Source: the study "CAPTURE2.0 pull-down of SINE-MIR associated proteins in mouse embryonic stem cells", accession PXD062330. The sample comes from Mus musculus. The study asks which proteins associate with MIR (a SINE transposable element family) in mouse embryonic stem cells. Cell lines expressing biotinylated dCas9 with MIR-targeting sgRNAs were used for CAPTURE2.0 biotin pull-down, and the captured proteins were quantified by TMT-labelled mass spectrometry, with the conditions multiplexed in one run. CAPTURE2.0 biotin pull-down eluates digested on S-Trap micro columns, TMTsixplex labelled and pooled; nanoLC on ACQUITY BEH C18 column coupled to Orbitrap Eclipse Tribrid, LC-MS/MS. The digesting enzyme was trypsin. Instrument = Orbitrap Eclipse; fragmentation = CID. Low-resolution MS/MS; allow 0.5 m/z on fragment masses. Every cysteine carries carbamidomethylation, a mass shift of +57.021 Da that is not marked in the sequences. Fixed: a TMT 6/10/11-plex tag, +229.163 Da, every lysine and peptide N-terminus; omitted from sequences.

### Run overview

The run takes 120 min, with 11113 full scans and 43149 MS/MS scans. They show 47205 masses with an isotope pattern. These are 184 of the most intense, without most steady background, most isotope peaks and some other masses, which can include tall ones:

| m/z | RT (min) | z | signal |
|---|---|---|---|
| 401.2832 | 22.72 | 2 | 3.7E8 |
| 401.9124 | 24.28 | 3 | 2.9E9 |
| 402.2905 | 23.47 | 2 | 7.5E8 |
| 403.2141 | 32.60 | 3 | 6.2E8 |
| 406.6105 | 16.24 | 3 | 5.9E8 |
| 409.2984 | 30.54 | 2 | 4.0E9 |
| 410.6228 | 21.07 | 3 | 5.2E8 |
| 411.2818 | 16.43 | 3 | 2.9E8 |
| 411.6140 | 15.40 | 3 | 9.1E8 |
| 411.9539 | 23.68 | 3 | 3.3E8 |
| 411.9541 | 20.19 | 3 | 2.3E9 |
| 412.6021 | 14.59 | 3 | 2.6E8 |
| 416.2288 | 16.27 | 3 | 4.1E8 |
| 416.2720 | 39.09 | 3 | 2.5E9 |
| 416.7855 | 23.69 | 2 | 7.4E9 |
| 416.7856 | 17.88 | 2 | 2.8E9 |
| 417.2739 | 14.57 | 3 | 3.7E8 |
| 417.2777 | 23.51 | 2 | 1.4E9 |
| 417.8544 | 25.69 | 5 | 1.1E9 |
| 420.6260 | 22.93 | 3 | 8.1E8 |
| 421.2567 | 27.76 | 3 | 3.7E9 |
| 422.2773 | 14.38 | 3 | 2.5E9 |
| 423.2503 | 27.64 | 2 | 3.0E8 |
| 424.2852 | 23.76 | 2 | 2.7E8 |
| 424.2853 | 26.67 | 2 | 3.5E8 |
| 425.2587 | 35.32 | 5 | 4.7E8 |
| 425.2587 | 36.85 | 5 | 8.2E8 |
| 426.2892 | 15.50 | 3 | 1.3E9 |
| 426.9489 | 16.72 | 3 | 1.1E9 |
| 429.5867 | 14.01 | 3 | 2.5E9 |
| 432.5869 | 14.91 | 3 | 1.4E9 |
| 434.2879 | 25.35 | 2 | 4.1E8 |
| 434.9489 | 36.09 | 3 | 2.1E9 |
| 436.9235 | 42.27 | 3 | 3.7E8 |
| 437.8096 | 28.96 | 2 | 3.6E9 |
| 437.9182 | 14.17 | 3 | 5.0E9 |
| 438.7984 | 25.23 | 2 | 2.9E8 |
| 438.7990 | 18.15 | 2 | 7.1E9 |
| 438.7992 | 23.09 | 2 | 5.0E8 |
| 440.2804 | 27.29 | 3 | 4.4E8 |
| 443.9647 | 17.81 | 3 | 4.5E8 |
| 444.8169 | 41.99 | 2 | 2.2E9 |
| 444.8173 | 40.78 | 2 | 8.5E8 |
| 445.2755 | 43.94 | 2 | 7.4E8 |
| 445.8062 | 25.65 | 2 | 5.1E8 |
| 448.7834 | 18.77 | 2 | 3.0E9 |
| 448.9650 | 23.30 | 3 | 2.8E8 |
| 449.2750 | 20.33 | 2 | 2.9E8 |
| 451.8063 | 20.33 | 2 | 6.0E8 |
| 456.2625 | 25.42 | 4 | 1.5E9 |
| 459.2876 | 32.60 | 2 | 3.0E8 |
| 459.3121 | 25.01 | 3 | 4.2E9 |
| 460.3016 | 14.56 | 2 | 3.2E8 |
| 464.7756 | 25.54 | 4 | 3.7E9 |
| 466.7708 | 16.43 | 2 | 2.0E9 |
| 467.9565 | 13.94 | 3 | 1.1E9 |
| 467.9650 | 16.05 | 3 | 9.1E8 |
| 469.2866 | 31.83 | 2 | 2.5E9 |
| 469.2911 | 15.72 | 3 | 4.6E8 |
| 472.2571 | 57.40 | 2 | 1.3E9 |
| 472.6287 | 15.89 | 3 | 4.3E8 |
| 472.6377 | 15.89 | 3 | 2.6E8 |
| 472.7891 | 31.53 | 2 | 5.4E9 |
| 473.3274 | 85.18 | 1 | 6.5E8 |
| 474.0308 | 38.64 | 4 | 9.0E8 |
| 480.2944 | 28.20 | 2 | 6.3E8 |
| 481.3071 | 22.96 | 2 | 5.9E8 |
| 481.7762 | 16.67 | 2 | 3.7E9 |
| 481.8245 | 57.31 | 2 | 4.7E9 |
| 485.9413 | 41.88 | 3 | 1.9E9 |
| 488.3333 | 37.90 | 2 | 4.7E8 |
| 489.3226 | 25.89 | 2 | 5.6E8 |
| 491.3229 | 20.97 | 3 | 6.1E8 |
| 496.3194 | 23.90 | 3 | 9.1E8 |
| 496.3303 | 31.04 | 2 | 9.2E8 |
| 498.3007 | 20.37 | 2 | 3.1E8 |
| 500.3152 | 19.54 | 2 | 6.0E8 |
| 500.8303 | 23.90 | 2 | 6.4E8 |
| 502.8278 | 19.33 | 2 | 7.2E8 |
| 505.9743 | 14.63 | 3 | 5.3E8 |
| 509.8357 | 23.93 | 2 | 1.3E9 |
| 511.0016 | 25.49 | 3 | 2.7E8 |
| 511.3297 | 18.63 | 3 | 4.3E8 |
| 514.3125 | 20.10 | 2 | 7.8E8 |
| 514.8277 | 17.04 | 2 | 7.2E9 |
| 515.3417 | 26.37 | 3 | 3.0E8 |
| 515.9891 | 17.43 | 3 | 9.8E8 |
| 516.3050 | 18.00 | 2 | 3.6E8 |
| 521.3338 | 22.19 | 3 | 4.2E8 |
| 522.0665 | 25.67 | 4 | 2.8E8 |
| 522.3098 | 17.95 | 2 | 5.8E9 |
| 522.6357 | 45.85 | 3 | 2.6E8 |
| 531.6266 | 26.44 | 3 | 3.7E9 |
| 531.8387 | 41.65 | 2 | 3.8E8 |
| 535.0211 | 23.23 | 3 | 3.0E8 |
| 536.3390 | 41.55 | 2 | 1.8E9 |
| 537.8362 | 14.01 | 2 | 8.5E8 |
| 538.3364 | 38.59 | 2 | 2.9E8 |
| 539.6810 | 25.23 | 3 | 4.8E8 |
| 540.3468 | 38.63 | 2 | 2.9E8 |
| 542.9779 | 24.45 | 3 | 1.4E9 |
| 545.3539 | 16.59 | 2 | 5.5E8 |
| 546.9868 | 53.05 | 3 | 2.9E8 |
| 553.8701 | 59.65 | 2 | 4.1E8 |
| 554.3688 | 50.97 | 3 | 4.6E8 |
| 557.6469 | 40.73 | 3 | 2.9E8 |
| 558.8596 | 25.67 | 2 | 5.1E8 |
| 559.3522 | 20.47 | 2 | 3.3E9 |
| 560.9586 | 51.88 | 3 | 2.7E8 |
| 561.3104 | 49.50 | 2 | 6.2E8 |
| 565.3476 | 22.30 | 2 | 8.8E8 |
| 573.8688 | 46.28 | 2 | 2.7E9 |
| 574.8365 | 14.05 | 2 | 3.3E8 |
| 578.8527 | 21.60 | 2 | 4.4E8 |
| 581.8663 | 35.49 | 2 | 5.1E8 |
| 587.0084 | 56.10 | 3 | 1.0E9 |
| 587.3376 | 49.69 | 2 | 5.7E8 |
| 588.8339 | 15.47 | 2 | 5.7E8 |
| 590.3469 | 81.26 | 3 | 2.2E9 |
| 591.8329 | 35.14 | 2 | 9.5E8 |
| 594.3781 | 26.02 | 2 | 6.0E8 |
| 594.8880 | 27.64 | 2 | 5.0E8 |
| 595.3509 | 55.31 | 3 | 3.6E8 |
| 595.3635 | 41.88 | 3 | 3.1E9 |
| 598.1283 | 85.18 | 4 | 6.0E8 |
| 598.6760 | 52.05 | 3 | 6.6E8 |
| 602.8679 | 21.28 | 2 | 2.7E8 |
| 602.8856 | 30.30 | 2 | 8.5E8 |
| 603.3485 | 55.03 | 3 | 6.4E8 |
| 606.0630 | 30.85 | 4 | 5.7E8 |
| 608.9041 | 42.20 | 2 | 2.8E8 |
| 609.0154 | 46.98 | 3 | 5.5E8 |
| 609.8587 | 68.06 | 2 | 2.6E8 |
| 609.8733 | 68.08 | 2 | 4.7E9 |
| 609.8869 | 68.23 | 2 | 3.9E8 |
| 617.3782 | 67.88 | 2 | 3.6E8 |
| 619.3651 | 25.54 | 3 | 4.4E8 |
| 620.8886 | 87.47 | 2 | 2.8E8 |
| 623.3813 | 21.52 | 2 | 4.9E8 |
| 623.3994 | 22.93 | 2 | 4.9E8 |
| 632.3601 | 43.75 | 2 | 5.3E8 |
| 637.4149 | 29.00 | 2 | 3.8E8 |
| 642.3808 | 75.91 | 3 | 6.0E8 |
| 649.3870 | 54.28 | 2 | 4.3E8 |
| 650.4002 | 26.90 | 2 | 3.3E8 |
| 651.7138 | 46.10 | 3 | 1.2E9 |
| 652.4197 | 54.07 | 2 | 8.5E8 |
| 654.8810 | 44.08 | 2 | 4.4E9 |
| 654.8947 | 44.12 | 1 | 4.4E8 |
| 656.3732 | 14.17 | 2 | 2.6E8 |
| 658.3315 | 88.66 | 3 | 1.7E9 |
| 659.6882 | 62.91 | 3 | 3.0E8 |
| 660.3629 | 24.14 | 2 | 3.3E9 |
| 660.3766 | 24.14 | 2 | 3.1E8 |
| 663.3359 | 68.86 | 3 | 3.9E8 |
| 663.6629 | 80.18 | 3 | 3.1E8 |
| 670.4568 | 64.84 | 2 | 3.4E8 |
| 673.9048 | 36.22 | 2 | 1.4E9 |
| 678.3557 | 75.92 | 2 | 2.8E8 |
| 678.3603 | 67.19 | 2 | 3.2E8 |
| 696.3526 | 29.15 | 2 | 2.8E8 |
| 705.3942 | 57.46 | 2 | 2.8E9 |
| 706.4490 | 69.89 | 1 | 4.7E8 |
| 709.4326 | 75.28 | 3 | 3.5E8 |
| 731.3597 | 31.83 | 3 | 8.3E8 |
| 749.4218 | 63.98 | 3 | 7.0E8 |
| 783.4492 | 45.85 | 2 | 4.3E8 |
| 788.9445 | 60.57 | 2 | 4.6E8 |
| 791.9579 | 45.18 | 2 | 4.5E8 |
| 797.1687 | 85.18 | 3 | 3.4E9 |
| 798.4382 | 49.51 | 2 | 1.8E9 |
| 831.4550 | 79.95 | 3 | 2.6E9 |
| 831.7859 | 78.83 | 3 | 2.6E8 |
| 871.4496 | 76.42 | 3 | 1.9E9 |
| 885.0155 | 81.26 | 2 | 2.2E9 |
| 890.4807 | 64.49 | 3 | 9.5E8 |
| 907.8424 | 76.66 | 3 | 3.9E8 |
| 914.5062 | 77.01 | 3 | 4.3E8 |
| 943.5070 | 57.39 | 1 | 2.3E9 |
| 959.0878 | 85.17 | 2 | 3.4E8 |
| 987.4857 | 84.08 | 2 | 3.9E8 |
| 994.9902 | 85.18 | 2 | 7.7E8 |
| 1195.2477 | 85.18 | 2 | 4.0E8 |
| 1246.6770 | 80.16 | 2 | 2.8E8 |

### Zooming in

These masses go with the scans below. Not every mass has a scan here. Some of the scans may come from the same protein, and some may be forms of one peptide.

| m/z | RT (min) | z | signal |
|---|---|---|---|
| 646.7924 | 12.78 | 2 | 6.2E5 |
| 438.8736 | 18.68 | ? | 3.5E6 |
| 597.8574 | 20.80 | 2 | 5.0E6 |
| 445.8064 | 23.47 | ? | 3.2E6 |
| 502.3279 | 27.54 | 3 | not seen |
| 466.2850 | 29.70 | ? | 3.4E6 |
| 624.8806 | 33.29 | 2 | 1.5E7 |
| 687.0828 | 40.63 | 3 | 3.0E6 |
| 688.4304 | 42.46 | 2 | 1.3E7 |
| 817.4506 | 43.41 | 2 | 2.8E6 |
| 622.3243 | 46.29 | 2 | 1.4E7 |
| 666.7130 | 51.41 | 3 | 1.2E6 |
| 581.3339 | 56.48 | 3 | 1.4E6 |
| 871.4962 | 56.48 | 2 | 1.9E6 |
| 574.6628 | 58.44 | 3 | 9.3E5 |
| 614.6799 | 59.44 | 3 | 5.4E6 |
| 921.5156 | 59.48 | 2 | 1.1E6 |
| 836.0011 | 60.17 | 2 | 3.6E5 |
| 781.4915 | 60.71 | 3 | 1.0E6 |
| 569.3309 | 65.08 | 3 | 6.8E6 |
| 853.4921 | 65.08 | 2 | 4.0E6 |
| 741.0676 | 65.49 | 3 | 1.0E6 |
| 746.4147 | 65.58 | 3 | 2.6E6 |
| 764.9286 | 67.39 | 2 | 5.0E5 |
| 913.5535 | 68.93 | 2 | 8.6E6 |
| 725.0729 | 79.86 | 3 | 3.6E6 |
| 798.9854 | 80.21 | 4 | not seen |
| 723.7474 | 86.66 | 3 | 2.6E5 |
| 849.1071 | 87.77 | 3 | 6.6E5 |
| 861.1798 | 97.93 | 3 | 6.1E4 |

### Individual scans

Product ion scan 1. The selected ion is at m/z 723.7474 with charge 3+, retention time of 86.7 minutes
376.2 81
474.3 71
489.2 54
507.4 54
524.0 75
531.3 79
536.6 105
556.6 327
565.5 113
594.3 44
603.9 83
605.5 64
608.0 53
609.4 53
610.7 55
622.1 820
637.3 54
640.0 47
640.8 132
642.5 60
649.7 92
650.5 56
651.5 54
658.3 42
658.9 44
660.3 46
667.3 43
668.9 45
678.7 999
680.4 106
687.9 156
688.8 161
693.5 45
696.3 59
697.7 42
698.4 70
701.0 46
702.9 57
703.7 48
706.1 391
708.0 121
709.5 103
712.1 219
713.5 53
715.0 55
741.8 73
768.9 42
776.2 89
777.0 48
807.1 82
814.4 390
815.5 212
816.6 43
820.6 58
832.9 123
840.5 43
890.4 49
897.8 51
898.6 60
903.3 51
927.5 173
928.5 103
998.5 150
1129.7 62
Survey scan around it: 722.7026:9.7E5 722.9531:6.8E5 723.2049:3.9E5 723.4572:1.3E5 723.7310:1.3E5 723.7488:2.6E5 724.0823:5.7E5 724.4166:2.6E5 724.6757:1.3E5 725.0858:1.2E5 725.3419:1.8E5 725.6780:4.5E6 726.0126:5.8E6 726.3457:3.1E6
Best candidate: EALVDTLTGILSPVQEVR [75%]
Protein: Importin-9 (Ipo9, Q91YE6), if the peptide is right
What each peak is: 678.7: b11^2; 622.1: b10^2; 814.4: y7; 556.6: b9-H2O^2; 815.5: y7 iso1; 927.5: y8; 998.5: b17^2; 565.5: b9^2; 928.5: y8 iso1; 709.5: y6-H2O; 531.3: y4; 1129.7: b9; 642.5: b4; 840.5: b6-H2O

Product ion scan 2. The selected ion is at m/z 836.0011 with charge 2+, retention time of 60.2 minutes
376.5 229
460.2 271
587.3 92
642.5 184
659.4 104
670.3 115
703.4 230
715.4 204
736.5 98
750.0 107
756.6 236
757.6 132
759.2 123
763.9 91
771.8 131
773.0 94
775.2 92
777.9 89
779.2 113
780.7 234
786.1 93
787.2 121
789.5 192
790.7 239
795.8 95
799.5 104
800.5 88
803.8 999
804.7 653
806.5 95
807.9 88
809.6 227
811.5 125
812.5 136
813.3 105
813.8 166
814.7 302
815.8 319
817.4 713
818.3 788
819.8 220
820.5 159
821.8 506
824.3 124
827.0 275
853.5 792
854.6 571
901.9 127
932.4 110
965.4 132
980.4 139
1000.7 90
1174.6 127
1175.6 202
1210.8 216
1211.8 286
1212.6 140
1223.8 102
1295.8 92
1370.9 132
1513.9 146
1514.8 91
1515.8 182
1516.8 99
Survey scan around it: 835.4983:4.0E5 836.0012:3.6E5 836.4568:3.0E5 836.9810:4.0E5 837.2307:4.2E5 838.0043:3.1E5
Best candidate: TEPLFPPPSVK with an M+1 precursor [99%]
Protein: Protein ELYS (Ahctf1, Q8CJF7)
What each peak is: 853.5: y6; 817.4: b5; 460.2: b2; 756.6: y5; 376.5: y1; 1210.8: y9; 642.5: a4 or y4-NH3; 757.6: y5 iso1; 670.3: b4; 799.5: b5-H2O; 659.4: y4; 1000.7: y7

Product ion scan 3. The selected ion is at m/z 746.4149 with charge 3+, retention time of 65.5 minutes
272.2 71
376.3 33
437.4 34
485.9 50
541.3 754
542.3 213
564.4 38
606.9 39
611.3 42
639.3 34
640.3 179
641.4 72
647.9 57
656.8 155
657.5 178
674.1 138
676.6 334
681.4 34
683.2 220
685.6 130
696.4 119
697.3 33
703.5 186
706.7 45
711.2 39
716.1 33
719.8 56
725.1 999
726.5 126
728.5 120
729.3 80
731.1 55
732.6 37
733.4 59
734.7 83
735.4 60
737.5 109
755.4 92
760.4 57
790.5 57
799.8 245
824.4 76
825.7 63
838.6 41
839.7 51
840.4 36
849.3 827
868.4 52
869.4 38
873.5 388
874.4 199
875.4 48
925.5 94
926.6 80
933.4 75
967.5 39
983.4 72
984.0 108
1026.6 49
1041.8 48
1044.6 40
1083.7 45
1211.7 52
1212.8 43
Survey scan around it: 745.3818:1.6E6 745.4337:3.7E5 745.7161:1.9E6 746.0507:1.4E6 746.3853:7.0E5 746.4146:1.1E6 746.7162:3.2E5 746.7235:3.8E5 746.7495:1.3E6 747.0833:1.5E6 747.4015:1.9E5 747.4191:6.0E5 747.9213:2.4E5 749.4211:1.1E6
Best candidate: LDSSQLPLQTGLDVPATPR [99%]
Protein: Protein ELYS (Ahctf1, Q8CJF7)
What each peak is: 849.3: b14^2; 541.3: y5; 873.5: b6; 676.6: b11-H2O^2; 799.8: b13^2; 683.2: y13^2; 542.3: y5 iso1; 874.4: b6 iso1; 640.3: y6; 656.8: b10^2; 674.1: y13-H2O^2; 685.6: b11^2; 737.5: y7-H2O; 984.0: b17^2; 925.5: y9; 755.4: y7; 641.4: y6 iso1; 272.2: y2; 760.4: b5; 1211.7: b9; 1026.6: y10; 1083.7: b8; 1212.8: b9 iso1

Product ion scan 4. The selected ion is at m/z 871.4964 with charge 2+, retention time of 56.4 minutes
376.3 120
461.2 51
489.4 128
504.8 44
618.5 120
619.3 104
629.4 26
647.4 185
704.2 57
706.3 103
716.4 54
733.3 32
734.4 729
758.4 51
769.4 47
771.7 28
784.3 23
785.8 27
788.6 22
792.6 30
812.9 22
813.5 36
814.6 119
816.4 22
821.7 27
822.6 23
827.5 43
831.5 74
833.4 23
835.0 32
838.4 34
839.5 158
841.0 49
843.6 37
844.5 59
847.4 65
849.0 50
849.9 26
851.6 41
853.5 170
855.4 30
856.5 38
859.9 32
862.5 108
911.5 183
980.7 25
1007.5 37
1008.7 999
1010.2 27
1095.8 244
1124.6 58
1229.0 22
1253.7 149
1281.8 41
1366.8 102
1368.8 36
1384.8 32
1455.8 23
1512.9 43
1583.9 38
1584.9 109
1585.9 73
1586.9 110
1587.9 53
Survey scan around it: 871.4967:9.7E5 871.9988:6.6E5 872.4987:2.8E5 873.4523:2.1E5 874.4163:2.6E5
Best candidate: GSSWSPPPVEIK [99%]
Protein: Protein ELYS (Ahctf1, Q8CJF7)
What each peak is: 1008.7: y7; 734.4: b5; 1095.8: y8; 647.4: b4; 911.5: y6; 1253.7: b10; 489.4: y2; 376.3: y1; 618.5: y3; 814.6: y5; 862.5: prec-H2O^2; 706.3: a5; 1366.8: b11; 831.5: b6; 1124.6: b9; 716.4: b5-H2O; 461.2: b3; 1281.8: y9; 1007.5: b8-H2O; 813.5: b6-H2O; 1368.8: y10; 629.4: b4-H2O; 1455.8: y11

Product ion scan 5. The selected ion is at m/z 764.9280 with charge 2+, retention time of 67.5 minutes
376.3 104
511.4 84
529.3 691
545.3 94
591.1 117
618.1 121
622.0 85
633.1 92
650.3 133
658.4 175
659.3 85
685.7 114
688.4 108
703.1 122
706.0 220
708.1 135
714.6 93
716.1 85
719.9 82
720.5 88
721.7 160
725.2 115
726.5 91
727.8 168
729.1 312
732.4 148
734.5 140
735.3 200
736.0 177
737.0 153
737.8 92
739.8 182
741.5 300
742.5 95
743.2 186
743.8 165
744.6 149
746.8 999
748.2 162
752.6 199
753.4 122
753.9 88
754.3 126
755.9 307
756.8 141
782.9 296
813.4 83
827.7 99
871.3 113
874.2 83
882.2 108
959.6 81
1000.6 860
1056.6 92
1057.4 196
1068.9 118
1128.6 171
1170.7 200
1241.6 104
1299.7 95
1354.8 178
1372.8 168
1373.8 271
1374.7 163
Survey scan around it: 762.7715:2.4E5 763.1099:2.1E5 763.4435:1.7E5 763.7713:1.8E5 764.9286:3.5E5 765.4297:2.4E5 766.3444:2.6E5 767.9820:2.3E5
Best candidate: ELGENLDQILR [99%]
Protein: Importin-9 (Ipo9, Q91YE6)
What each peak is: 1000.6: y8; 529.3: b3 or y4; 755.9: prec-H2O^2; 1170.7: y10; 1057.4: y9; 1354.8: b10; 658.4: b4; 1128.6: b8; 659.3: b4 iso1; 511.4: y4-H2O or b3-H2O

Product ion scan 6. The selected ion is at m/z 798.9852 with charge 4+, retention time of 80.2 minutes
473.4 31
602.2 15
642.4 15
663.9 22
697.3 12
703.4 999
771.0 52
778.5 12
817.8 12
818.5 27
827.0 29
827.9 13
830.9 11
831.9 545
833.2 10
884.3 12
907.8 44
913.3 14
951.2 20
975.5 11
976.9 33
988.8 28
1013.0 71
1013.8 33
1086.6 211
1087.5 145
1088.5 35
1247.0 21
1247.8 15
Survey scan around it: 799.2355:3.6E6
Best candidate: LLGELESDPKPLEIIEQKPK [99%]
Protein: Protein ELYS (Ahctf1, Q8CJF7)
What each peak is: 703.4: y12^3; 1086.6: b8; 771.0: b10^2; 473.4: y2; 827.0: y10^2; 951.2: y19^3

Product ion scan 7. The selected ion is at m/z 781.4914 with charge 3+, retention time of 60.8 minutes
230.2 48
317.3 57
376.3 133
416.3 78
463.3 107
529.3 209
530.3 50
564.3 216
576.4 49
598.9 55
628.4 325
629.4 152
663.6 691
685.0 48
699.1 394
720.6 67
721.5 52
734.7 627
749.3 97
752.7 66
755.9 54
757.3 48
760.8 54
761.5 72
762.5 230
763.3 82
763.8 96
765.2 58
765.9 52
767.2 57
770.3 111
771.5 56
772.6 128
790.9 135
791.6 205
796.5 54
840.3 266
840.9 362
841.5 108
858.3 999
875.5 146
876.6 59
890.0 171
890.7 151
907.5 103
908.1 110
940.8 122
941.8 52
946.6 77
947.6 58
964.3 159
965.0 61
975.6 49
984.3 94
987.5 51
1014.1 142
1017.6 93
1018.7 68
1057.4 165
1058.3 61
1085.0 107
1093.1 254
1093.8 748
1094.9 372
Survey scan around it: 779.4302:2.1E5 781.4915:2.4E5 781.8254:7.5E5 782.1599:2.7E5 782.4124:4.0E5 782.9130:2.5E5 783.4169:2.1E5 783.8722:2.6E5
Best candidate: SVLVPNKEAALVVTSK [99%]
Protein: Protein ELYS (Ahctf1, Q8CJF7)
What each peak is: 858.3: y12^2; 663.6: b8^2; 734.7: b10^2; 699.1: b9^2; 840.9: b12^2; 628.4: b4; 762.5: y5; 564.3: y3; 529.3: b3; 890.0: b13^2; 964.3: y14^2; 629.4: b4 iso1; 875.5: y6; 1014.1: y15^2; 790.9: b11^2; 376.3: y1; 940.8: b14^2; 463.3: y2; 907.5: y13^2; 984.3: b15^2; 1017.6: y8; 763.3: y5 iso1; 416.3: b2; 946.6: y7; 1018.7: y8 iso1; 752.7: y10^2; 876.6: y6 iso1; 947.6: y7 iso1; 317.3: b1; 598.9: b7^2; 530.3: b3 iso1

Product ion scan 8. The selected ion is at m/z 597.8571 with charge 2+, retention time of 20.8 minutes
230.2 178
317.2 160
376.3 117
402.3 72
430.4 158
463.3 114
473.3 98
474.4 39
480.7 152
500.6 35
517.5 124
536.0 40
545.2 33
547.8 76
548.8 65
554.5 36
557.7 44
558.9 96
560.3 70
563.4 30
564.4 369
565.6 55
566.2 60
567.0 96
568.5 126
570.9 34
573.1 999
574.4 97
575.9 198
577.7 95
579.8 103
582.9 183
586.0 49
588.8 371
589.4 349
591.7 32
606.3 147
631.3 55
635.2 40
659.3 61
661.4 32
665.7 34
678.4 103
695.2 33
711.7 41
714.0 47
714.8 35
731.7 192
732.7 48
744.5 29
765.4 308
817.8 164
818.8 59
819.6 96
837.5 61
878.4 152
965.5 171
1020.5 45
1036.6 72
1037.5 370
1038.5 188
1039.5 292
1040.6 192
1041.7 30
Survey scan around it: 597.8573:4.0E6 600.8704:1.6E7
Best candidate: SISNTSK [99%]
Protein: Protein ELYS (Ahctf1, Q8CJF7)
What each peak is: 588.8: prec-H2O^2; 564.4: y3; 765.4: y5; 317.2: b1; 430.4: b2; 878.4: y6; 517.5: b3; 376.3: y1; 463.3: y2; 678.4: y4; 819.6: b6; 402.3: a2; 565.6: y3 iso1; 631.3: b4; 661.4: y4-NH3

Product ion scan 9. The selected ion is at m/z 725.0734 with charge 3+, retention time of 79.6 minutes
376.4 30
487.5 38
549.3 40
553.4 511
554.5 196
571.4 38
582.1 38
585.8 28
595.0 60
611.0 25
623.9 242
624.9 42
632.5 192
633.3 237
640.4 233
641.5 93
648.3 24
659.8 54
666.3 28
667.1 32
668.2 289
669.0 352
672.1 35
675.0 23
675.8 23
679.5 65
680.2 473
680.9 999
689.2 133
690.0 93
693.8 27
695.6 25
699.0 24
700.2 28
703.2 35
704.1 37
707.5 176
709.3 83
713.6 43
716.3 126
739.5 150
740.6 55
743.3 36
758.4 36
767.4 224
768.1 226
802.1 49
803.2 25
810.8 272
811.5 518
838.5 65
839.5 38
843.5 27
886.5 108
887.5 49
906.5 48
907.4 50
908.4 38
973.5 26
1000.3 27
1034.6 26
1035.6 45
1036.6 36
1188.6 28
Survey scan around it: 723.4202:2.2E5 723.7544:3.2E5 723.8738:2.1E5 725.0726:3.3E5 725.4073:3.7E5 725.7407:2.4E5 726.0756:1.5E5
Best candidate: ELVSDLSSQFVVSPPALR [75%]; or ELVSDISSQFVVSPPALR [10%]
Leucine and isoleucine cannot be told apart here.
Protein: Protein ELYS (Ahctf1, Q8CJF7)
What each peak is, assuming the first: 553.4: y5; 668.2: b10^2; 810.8: b13^2; 640.4: y6; 767.4: b12^2; 554.5: y5 iso1; 739.5: y7; 886.5: b6; 641.5: y6 iso1; 838.5: y8; 740.6: y7 iso1; 887.5: b6 iso1; 571.4: b3; 839.5: y8 iso1; 1188.6: b9; 973.5: b7

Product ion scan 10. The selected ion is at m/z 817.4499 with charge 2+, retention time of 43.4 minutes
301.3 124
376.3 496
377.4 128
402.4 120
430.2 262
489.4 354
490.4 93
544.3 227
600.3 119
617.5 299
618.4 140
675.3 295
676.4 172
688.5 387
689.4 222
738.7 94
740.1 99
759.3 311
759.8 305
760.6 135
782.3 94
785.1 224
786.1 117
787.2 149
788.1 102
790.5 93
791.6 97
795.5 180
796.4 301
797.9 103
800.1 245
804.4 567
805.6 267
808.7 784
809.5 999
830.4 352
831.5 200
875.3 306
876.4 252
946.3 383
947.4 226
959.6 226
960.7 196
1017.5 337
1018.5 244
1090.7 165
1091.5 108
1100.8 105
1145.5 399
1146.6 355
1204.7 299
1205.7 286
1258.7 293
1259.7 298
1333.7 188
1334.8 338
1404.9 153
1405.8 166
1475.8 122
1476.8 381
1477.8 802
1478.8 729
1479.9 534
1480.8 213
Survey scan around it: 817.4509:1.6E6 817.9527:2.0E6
Best candidate: AENMEAAAQLK [99%]
Protein: Protein ELYS (Ahctf1, Q8CJF7)
What each peak is: 808.7: prec-H2O^2; 804.4: b5; 376.3: y1; 1145.5: b9; 688.5: y4; 946.3: b7; 1146.6: b9 iso1; 489.4: y2; 830.4: y6; 1017.5: b8; 875.3: b6; 1204.7: y9; 617.5: y3; 675.3: b4; 1258.7: b10; 1205.7: y9 iso1; 430.2: b2; 1018.5: b8 iso1; 544.3: b3; 947.4: b7 iso1; 959.6: y7; 689.4: y4 iso1; 831.5: y6 iso1; 1333.7: y10; 1090.7: y8; 618.4: y3 iso1; 377.4: y1 iso1; 301.3: b1; 600.3: y3-NH3; 1091.5: y8 iso1; 490.4: y2 iso1

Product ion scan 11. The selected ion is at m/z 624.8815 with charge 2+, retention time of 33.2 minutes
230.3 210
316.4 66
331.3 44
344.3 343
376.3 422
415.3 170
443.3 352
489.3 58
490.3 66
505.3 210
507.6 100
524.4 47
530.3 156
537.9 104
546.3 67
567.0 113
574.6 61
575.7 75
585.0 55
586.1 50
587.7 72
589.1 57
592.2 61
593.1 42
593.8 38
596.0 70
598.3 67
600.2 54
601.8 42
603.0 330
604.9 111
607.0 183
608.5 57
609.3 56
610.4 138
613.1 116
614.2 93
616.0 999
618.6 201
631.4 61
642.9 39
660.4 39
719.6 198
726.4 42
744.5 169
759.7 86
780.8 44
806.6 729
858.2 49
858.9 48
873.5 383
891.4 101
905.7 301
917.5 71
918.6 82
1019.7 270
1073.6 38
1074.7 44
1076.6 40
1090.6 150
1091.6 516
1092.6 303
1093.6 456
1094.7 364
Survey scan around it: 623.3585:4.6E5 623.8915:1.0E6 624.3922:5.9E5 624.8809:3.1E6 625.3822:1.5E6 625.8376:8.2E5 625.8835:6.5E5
Best candidate: NVSTLEK [99%]
Protein: Protein ELYS (Ahctf1, Q8CJF7)
What each peak is: 616.0: prec-H2O^2; 806.6: y5; 376.3: y1; 873.5: b6; 443.3: b2; 344.3: b1; 905.7: y6; 505.3: y2; 618.6: y3; 719.6: y4; 415.3: a2; 744.5: b5; 530.3: b3; 631.4: b4

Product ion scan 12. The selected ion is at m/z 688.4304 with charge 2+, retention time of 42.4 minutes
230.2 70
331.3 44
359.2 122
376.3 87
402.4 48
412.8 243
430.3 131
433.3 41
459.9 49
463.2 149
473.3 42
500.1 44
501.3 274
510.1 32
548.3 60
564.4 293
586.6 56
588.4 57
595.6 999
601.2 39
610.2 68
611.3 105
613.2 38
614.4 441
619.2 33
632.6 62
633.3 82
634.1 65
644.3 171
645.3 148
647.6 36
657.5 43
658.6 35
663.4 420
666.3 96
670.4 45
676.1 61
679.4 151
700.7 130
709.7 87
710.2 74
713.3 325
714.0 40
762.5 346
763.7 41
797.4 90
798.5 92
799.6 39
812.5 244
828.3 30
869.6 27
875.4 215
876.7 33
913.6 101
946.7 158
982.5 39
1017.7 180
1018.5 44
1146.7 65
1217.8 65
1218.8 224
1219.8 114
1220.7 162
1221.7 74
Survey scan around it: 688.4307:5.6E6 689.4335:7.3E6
Compared with scan 7, the neutral mass is about 966.61 Da lighter. Shared peaks include that scan's y1, y2, y3, y5, y6, y7 and y8.
Best candidate: EAALVVTSK [99%]
Protein: Protein ELYS (Ahctf1, Q8CJF7)
What each peak is: 614.4: b4; 663.4: y4; 762.5: y5; 713.3: b5; 564.4: y3; 501.3: b3; 812.5: b6; 875.4: y6; 1017.7: y8; 946.7: y7; 679.4: prec-H2O^2; 463.2: y2; 430.3: b2; 359.2: b1; 913.6: b7; 376.3: y1; 402.4: a2; 331.3: a1; 1018.5: y8 iso1; 473.3: a3; 982.5: b8-H2O

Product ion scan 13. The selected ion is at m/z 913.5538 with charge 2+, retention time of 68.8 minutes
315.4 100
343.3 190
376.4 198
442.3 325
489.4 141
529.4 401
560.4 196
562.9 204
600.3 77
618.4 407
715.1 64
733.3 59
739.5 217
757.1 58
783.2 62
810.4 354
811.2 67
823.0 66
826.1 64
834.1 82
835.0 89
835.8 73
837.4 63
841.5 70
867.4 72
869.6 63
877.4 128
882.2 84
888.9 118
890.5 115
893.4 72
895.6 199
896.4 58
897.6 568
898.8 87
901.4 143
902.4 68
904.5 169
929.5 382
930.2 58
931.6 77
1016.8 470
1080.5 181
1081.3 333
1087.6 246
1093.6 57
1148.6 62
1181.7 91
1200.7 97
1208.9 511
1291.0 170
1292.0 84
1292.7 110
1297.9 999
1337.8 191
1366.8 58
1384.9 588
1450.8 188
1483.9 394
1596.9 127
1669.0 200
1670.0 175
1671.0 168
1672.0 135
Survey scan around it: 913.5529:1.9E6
Best candidate: LVSPLASPVDEIK [99%]
Protein: Protein ELYS (Ahctf1, Q8CJF7)
What each peak is: 1297.9: y10; 1384.9: y11; 897.6: b7; 1208.9: b10; 1016.8: y7; 618.4: y3; 529.4: b3; 1483.9: y12; 929.5: y6; 810.4: b6; 442.3: b2; 1087.6: y8; 739.5: b5; 376.4: y1; 1337.8: b11; 343.3: b1; 1450.8: b12; 904.5: prec-H2O^2; 489.4: y2; 315.4: a1; 1200.7: y9; 898.8: b7 iso1; 869.6: a7; 1366.8: y11-H2O; 1093.6: b9

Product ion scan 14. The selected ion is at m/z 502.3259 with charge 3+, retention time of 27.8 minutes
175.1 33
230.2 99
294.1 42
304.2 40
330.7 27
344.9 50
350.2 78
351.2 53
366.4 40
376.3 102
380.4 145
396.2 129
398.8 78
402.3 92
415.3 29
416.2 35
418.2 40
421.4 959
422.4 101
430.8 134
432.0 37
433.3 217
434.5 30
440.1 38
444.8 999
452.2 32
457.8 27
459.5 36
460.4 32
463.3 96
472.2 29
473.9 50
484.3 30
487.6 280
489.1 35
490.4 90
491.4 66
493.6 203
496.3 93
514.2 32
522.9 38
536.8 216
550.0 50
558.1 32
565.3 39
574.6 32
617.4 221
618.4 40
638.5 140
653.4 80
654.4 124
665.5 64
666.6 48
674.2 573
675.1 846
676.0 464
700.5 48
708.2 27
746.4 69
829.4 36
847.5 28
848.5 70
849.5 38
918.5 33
Best candidate: KTAEIAGK [99%]
Protein: Protein ELYS (Ahctf1, Q8CJF7)
What each peak is: 444.8: b4^2; 617.4: y4; 433.3: y2; 536.8: b6^2; 380.4: b3^2; 376.3: y1; 746.4: y5; 618.4: y4 iso1; 565.3: b7^2; 918.5: y7; 434.5: y2 iso1

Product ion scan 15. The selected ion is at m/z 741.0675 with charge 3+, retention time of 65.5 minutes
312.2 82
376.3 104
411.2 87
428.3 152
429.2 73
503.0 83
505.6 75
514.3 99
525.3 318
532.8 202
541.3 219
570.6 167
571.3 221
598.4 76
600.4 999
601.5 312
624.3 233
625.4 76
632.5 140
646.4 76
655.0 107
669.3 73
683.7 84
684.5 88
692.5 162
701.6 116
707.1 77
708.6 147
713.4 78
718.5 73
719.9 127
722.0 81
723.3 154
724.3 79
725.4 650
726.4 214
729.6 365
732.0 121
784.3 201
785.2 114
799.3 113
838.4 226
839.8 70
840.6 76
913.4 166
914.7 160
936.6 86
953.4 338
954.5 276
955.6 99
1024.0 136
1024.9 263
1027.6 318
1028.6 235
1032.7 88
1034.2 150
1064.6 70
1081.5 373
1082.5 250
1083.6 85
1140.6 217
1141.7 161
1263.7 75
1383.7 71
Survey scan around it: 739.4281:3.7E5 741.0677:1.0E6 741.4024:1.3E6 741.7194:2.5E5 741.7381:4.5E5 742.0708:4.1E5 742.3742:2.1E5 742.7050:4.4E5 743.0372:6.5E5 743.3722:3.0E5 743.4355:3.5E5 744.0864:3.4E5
Best candidate: AWIPSENIQDITVNVHR [99%]
Protein: Zinc finger MYND domain-containing protein 11 (Zmynd11, Q8R5C8)
What each peak is: 600.4: b3; 725.4: y6; 1081.5: y9; 953.4: y8; 525.3: y4; 1027.6: b7; 601.5: b3 iso1; 1082.5: y9 iso1; 1028.6: b7 iso1; 624.3: y5; 838.4: y7; 571.3: b8^2; 541.3: y9^2 or y14^3; 1140.6: b8; 726.4: y6 iso1; 784.3: b5; 913.4: b6; 692.5: b10^2; 1141.7: b8 iso1; 1024.0: b16^2; 719.9: y12^2; 785.2: b5 iso1; 799.3: b12^2; 655.0: y11^2; 514.3: b7^2; 411.2: y3; 312.2: y2; 625.4: y5 iso1; 669.3: a4; 1383.7: b10; 839.8: b13-H2O^2; 1064.6: y9-NH3

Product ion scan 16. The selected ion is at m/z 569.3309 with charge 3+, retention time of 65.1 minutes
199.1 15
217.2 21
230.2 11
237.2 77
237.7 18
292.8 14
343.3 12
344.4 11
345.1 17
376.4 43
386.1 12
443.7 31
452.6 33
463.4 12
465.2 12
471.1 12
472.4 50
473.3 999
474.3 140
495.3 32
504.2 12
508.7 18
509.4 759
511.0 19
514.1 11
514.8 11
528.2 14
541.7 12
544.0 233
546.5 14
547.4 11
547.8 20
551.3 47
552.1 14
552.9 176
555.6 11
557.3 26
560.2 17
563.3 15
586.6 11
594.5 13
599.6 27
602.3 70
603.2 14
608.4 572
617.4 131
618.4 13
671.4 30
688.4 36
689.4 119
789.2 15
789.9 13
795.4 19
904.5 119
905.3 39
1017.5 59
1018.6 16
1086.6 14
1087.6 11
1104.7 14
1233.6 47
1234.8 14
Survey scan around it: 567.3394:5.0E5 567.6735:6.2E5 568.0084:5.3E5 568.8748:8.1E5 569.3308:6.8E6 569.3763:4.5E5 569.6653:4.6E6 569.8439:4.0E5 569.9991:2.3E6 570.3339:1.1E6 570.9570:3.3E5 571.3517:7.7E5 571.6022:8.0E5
Best candidate: TMLLTDISEPK [99%]
Protein: Protein ELYS (Ahctf1, Q8CJF7)
What each peak is: 473.3: y2; 509.4: b7^2; 608.4: b9-H2O^2; 544.0: b8-H2O^2; 552.9: b8^2; 474.3: y2 iso1; 617.4: b9^2; 689.4: y4; 904.5: b6; 237.2: y2^2; 602.3: y3; 1017.5: b7; 1233.6: b9; 376.4: y1; 905.3: b6 iso1; 452.6: b6^2; 443.7: b6-H2O^2; 671.4: y4-H2O; 603.2: y3 iso1

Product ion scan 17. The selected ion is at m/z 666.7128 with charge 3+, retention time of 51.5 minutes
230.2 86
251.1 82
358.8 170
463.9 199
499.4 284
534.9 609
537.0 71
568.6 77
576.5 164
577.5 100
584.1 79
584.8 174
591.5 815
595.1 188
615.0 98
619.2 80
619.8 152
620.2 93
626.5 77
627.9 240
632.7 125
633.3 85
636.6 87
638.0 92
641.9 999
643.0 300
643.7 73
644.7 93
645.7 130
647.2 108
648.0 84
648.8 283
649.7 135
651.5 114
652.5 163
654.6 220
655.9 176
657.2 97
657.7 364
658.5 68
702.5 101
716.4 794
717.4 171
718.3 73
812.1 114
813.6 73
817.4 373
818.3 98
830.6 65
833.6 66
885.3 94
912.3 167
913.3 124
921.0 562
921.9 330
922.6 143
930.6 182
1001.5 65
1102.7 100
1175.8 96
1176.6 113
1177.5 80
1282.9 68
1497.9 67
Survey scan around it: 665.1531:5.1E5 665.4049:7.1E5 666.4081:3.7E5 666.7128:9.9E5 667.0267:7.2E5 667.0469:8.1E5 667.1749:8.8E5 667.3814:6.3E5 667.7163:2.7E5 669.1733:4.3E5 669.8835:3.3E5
Best candidate: RDGLLAAAALTPSAQGTR [99%]
Protein: Protein ELYS (Ahctf1, Q8CJF7)
What each peak is: 641.9: b11^2; 591.5: b10^2; 716.4: y7; 534.9: b9^2; 817.4: y8; 499.4: b8^2; 463.9: b7^2; 930.6: y9; 717.4: y7 iso1; 358.8: y7^2; 818.3: y8 iso1; 251.1: b2^2; 619.2: y6; 537.0: y11^2; 1282.9: b11; 1497.9: y16; 833.6: b15^2; 1001.5: y10

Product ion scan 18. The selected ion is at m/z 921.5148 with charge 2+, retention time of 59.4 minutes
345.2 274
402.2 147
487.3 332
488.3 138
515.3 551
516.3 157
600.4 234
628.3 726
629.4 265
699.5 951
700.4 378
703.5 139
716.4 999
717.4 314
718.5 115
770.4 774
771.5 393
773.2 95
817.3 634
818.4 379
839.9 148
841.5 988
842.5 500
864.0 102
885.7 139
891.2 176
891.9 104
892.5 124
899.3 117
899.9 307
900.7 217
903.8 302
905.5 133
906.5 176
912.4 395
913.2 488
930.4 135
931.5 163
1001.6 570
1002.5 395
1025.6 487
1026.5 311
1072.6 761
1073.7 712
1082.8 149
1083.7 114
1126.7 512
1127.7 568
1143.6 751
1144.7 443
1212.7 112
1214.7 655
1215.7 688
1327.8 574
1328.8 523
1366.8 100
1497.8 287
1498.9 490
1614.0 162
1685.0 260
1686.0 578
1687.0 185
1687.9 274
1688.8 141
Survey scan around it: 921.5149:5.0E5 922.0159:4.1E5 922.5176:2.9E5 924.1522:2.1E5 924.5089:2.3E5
Against scan 17, this peptide measures about 156.10 Da lighter. Recurring here: that scan's y7, y8, y9, y10 and y16. Shifted by that mass: that scan's b11 to 1126.7 (b10 here).
Best candidate: DGLLAAAALTPSAQGTR [99%]
Protein: Protein ELYS (Ahctf1, Q8CJF7)
What each peak is: 716.4: y7; 841.5: b7; 699.5: b5; 770.4: b6; 1072.6: y11; 1143.6: y12; 628.3: b4; 1214.7: y13; 817.3: y8; 1327.8: y14; 1001.6: y10; 515.3: b3; 1328.8: y14 iso1; 1126.7: b10; 842.5: b7 iso1; 1025.6: b9; 1144.7: y12 iso1; 1002.5: y10 iso1; 771.5: b6 iso1; 818.4: y8 iso1; 700.4: b5 iso1; 487.3: a3; 717.4: y7 iso1; 1026.5: b9 iso1; 1497.8: y16; 345.2: b1; 629.4: b4 iso1; 600.4: a4; 516.3: b3 iso1; 402.2: b2; 930.4: y9

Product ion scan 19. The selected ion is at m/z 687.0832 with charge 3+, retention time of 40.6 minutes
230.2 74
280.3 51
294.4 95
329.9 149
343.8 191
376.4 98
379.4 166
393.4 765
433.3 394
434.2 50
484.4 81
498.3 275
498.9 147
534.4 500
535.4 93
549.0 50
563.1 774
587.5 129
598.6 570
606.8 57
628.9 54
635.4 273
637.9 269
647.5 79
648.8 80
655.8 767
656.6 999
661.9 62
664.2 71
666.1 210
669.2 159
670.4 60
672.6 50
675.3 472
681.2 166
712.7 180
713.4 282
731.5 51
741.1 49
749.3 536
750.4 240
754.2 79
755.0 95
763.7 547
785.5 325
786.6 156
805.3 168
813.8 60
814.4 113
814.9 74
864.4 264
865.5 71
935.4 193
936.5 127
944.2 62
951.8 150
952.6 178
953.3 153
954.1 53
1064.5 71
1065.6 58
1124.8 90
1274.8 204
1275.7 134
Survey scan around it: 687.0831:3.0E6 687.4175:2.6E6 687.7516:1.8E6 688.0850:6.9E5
Best candidate: KVVPLEADGGTTGK [99%]
Protein: Protein ELYS (Ahctf1, Q8CJF7)
What each peak is: 563.1: b6^2; 655.8: b8^2; 393.4: b3^2; 598.6: b7^2; 763.7: b11^2; 749.3: y6; 534.4: y3; 675.3: b9-H2O^2 or y5-NH3; 433.3: y2; 785.5: b3; 713.4: b10^2; 498.3: b5^2; 635.4: y4; 637.9: y11^2; 864.4: y7; 750.4: y6 iso1; 1274.8: y11; 935.4: y8; 343.8: b2^2; 681.2: prec-H2O^3; 786.6: b3 iso1; 1275.7: y11 iso1; 587.5: b1; 936.5: y8 iso1; 814.4: b12^2; 376.4: y1; 294.4: b1^2; 535.4: y3 iso1; 1124.8: b6; 1064.5: y9; 1065.6: y9 iso1; 628.9: y11-H2O^2; 731.5: y6-H2O; 434.2: y2 iso1

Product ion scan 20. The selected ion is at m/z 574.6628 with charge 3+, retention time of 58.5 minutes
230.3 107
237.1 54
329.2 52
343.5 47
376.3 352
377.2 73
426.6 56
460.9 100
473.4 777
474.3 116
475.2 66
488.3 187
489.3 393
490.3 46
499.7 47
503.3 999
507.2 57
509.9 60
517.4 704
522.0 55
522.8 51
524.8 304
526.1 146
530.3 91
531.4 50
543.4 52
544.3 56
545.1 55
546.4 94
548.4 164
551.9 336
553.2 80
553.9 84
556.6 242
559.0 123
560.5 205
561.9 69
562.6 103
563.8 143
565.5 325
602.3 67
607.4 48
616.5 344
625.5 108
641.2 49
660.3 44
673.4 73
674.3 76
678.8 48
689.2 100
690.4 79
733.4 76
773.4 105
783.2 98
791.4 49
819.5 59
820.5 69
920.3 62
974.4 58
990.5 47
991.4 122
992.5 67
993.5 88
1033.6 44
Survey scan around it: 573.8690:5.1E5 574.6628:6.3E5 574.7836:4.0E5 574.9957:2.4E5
Compared with scan 16, this peptide measures about 16.00 Da heavier. Shared peaks include scan 16's y1, y2, y3 and y4. Shifted by that mass, divided by the ion's charge: scan 16's b6 to 920.3, b6^2 to 460.9, b7 to 1033.6, b7^2 to 517.4, b9^2 to 625.5.
Best candidate: TM[Oxidation]LLTDISEPK [90%]
Protein: Protein ELYS (Ahctf1, Q8CJF7)
What each peak is: 473.4: y2; 517.4: b7^2; 376.3: y1; 616.5: b9-H2O^2; 551.9: b8-H2O^2; 474.3: y2 iso1; 625.5: b9^2; 689.2: y4; 460.9: b6^2; 377.2: y1 iso1; 602.3: y3; 920.3: b6; 509.9: y7^2; 1033.6: b7

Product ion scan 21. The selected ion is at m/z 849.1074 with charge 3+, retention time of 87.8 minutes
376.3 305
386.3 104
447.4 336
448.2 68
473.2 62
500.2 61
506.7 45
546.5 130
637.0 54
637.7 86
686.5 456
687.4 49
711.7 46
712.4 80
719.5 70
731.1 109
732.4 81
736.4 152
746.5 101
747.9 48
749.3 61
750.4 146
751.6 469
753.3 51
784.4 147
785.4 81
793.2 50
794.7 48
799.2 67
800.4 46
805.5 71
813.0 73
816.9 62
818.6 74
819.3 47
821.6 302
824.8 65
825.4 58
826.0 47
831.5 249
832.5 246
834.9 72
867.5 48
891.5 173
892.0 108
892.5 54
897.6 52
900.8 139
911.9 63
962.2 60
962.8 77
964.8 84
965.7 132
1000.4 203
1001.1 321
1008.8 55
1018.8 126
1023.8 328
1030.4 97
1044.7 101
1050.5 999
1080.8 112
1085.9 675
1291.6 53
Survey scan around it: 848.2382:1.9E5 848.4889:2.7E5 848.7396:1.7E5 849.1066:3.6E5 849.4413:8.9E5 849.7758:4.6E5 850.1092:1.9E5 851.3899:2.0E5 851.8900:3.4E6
Best candidate: QSSESDIESVMYTIEAVAK [90%]
Protein: HMG box transcription factor BBX (Bbx, Q8VBW5)
What each peak is: 1050.5: b17^2; 1085.9: b18^2; 447.4: y2; 376.3: y1; 1000.4: b16^2; 784.4: b12-H2O^2; 900.8: b14^2; 546.5: y3; 746.5: y5; 964.8: b15^2; 448.2: y2 iso1; 1291.6: b10

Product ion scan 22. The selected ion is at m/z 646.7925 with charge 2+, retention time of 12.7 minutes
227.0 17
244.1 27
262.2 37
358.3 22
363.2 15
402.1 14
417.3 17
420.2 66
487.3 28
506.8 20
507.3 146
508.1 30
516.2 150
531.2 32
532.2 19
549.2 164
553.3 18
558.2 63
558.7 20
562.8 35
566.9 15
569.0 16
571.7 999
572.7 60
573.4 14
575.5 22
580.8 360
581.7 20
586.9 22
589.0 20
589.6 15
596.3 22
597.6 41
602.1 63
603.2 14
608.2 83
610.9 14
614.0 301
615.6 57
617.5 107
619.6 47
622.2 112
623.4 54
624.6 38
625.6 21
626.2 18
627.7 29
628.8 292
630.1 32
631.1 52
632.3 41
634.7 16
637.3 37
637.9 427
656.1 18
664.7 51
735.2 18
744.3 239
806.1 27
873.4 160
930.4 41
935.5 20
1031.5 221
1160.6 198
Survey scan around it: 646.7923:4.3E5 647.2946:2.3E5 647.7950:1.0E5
Best candidate: QEAGEEGTEN [99%]
Protein: Isoform 2 of High mobility group nucleosome-binding domain-containing protein 3 (Hmgn3, Q9DCB1-2)
What each peak is: 637.9: prec-H2O^2; 744.3: b5; 1031.5: b8; 1160.6: b9; 549.2: y5; 873.4: b6; 420.2: y4; 558.2: b3; 930.4: b7; 262.2: y2; 531.2: y5-H2O; 487.3: b2; 244.1: y2-H2O; 358.3: b1

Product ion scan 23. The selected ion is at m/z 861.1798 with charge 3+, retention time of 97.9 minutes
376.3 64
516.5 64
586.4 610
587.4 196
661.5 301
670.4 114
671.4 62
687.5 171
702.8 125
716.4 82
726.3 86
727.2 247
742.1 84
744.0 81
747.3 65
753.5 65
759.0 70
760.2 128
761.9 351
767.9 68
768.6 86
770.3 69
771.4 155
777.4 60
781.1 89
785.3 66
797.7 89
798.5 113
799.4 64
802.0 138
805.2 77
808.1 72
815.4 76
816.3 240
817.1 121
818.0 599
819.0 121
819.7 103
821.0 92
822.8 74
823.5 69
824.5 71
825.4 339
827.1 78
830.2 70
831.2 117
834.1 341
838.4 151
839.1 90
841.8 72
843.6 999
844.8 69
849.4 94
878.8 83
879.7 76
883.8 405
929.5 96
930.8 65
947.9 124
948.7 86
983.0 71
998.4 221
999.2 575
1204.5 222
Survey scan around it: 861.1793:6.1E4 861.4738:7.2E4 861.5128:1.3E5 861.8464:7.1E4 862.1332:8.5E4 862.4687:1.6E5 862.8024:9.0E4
Best candidate: SLVVSQFTTFLSLIETPLK [90%]
Protein: Helicase-like transcription factor (Hltf, Q6PCN7)
What each peak is: 843.6: b6; 586.4: y3; 818.0: b13-H2O^2; 883.8: b14^2; 825.4: b6-H2O; 661.5: b10-H2O^2; 727.2: b11^2; 816.3: y5; 587.4: y3 iso1; 687.5: y4; 670.4: b10^2 or y4-NH3; 798.5: y5-H2O; 929.5: y6; 827.1: b13^2; 770.3: b12^2; 376.3: y1

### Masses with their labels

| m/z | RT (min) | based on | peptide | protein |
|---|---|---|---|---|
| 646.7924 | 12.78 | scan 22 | QEAGEEGTEN | Hmgn3 |
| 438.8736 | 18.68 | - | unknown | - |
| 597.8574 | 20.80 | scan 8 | SISNTSK | Ahctf1 |
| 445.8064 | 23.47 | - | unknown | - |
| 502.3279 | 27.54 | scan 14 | KTAEIAGK | Ahctf1 |
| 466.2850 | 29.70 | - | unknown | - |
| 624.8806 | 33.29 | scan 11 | NVSTLEK | Ahctf1 |
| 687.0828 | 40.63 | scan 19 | KVVPLEADGGTTGK | Ahctf1 |
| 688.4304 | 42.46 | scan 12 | EAALVVTSK | Ahctf1 |
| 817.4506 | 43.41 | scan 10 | AENMEAAAQLK | Ahctf1 |
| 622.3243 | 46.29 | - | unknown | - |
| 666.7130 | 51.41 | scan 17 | RDGLLAAAALTPSAQGTR | Ahctf1 |
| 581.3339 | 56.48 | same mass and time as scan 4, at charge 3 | GSSWSPPPVEIK | Ahctf1 |
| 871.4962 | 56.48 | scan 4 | GSSWSPPPVEIK | Ahctf1 |
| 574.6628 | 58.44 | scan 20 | TM[Oxidation]LLTDISEPK | Ahctf1 |
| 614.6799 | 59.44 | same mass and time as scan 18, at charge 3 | DGLLAAAALTPSAQGTR | Ahctf1 |
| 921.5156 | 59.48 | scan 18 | DGLLAAAALTPSAQGTR | Ahctf1 |
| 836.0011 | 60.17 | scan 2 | TEPLFPPPSVK with an M+1 precursor | Ahctf1 |
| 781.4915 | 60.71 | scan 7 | SVLVPNKEAALVVTSK | Ahctf1 |
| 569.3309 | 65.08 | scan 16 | TMLLTDISEPK | Ahctf1 |
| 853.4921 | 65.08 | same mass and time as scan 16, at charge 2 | TMLLTDISEPK | Ahctf1 |
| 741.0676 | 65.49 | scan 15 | AWIPSENIQDITVNVHR | Zmynd11 |
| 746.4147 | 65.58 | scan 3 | LDSSQLPLQTGLDVPATPR | Ahctf1 |
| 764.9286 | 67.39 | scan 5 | ELGENLDQILR | Ipo9 |
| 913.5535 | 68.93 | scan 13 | LVSPLASPVDEIK | Ahctf1 |
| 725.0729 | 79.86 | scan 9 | ELVSDLSSQFVVSPPALR (I or L uncertain) | Ahctf1 |
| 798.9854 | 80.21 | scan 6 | LLGELESDPKPLEIIEQKPK | Ahctf1 |
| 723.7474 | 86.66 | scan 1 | EALVDTLTGILSPVQEVR (uncertain) | Ipo9, if the peptide is right |
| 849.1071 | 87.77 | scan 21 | QSSESDIESVMYTIEAVAK | Bbx |
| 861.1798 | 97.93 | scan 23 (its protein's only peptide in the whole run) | SLVVSQFTTFLSLIETPLK | Hltf (rests on one peptide) |

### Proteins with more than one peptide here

- Scans 2, 3, 4, 6, 7, 8, 9, 10, 11, 12, 13, 14, 16, 17, 18, 19 and 20: 16 peptides of Protein ELYS (Ahctf1, Q8CJF7). These scans cover residues 1938-1956, 1963-1976, 2000-2022, 2057-2074, 2080-2101, 2109-2137, 2142-2168, 2184-2208 and 2214-2221 of its 2243 residues.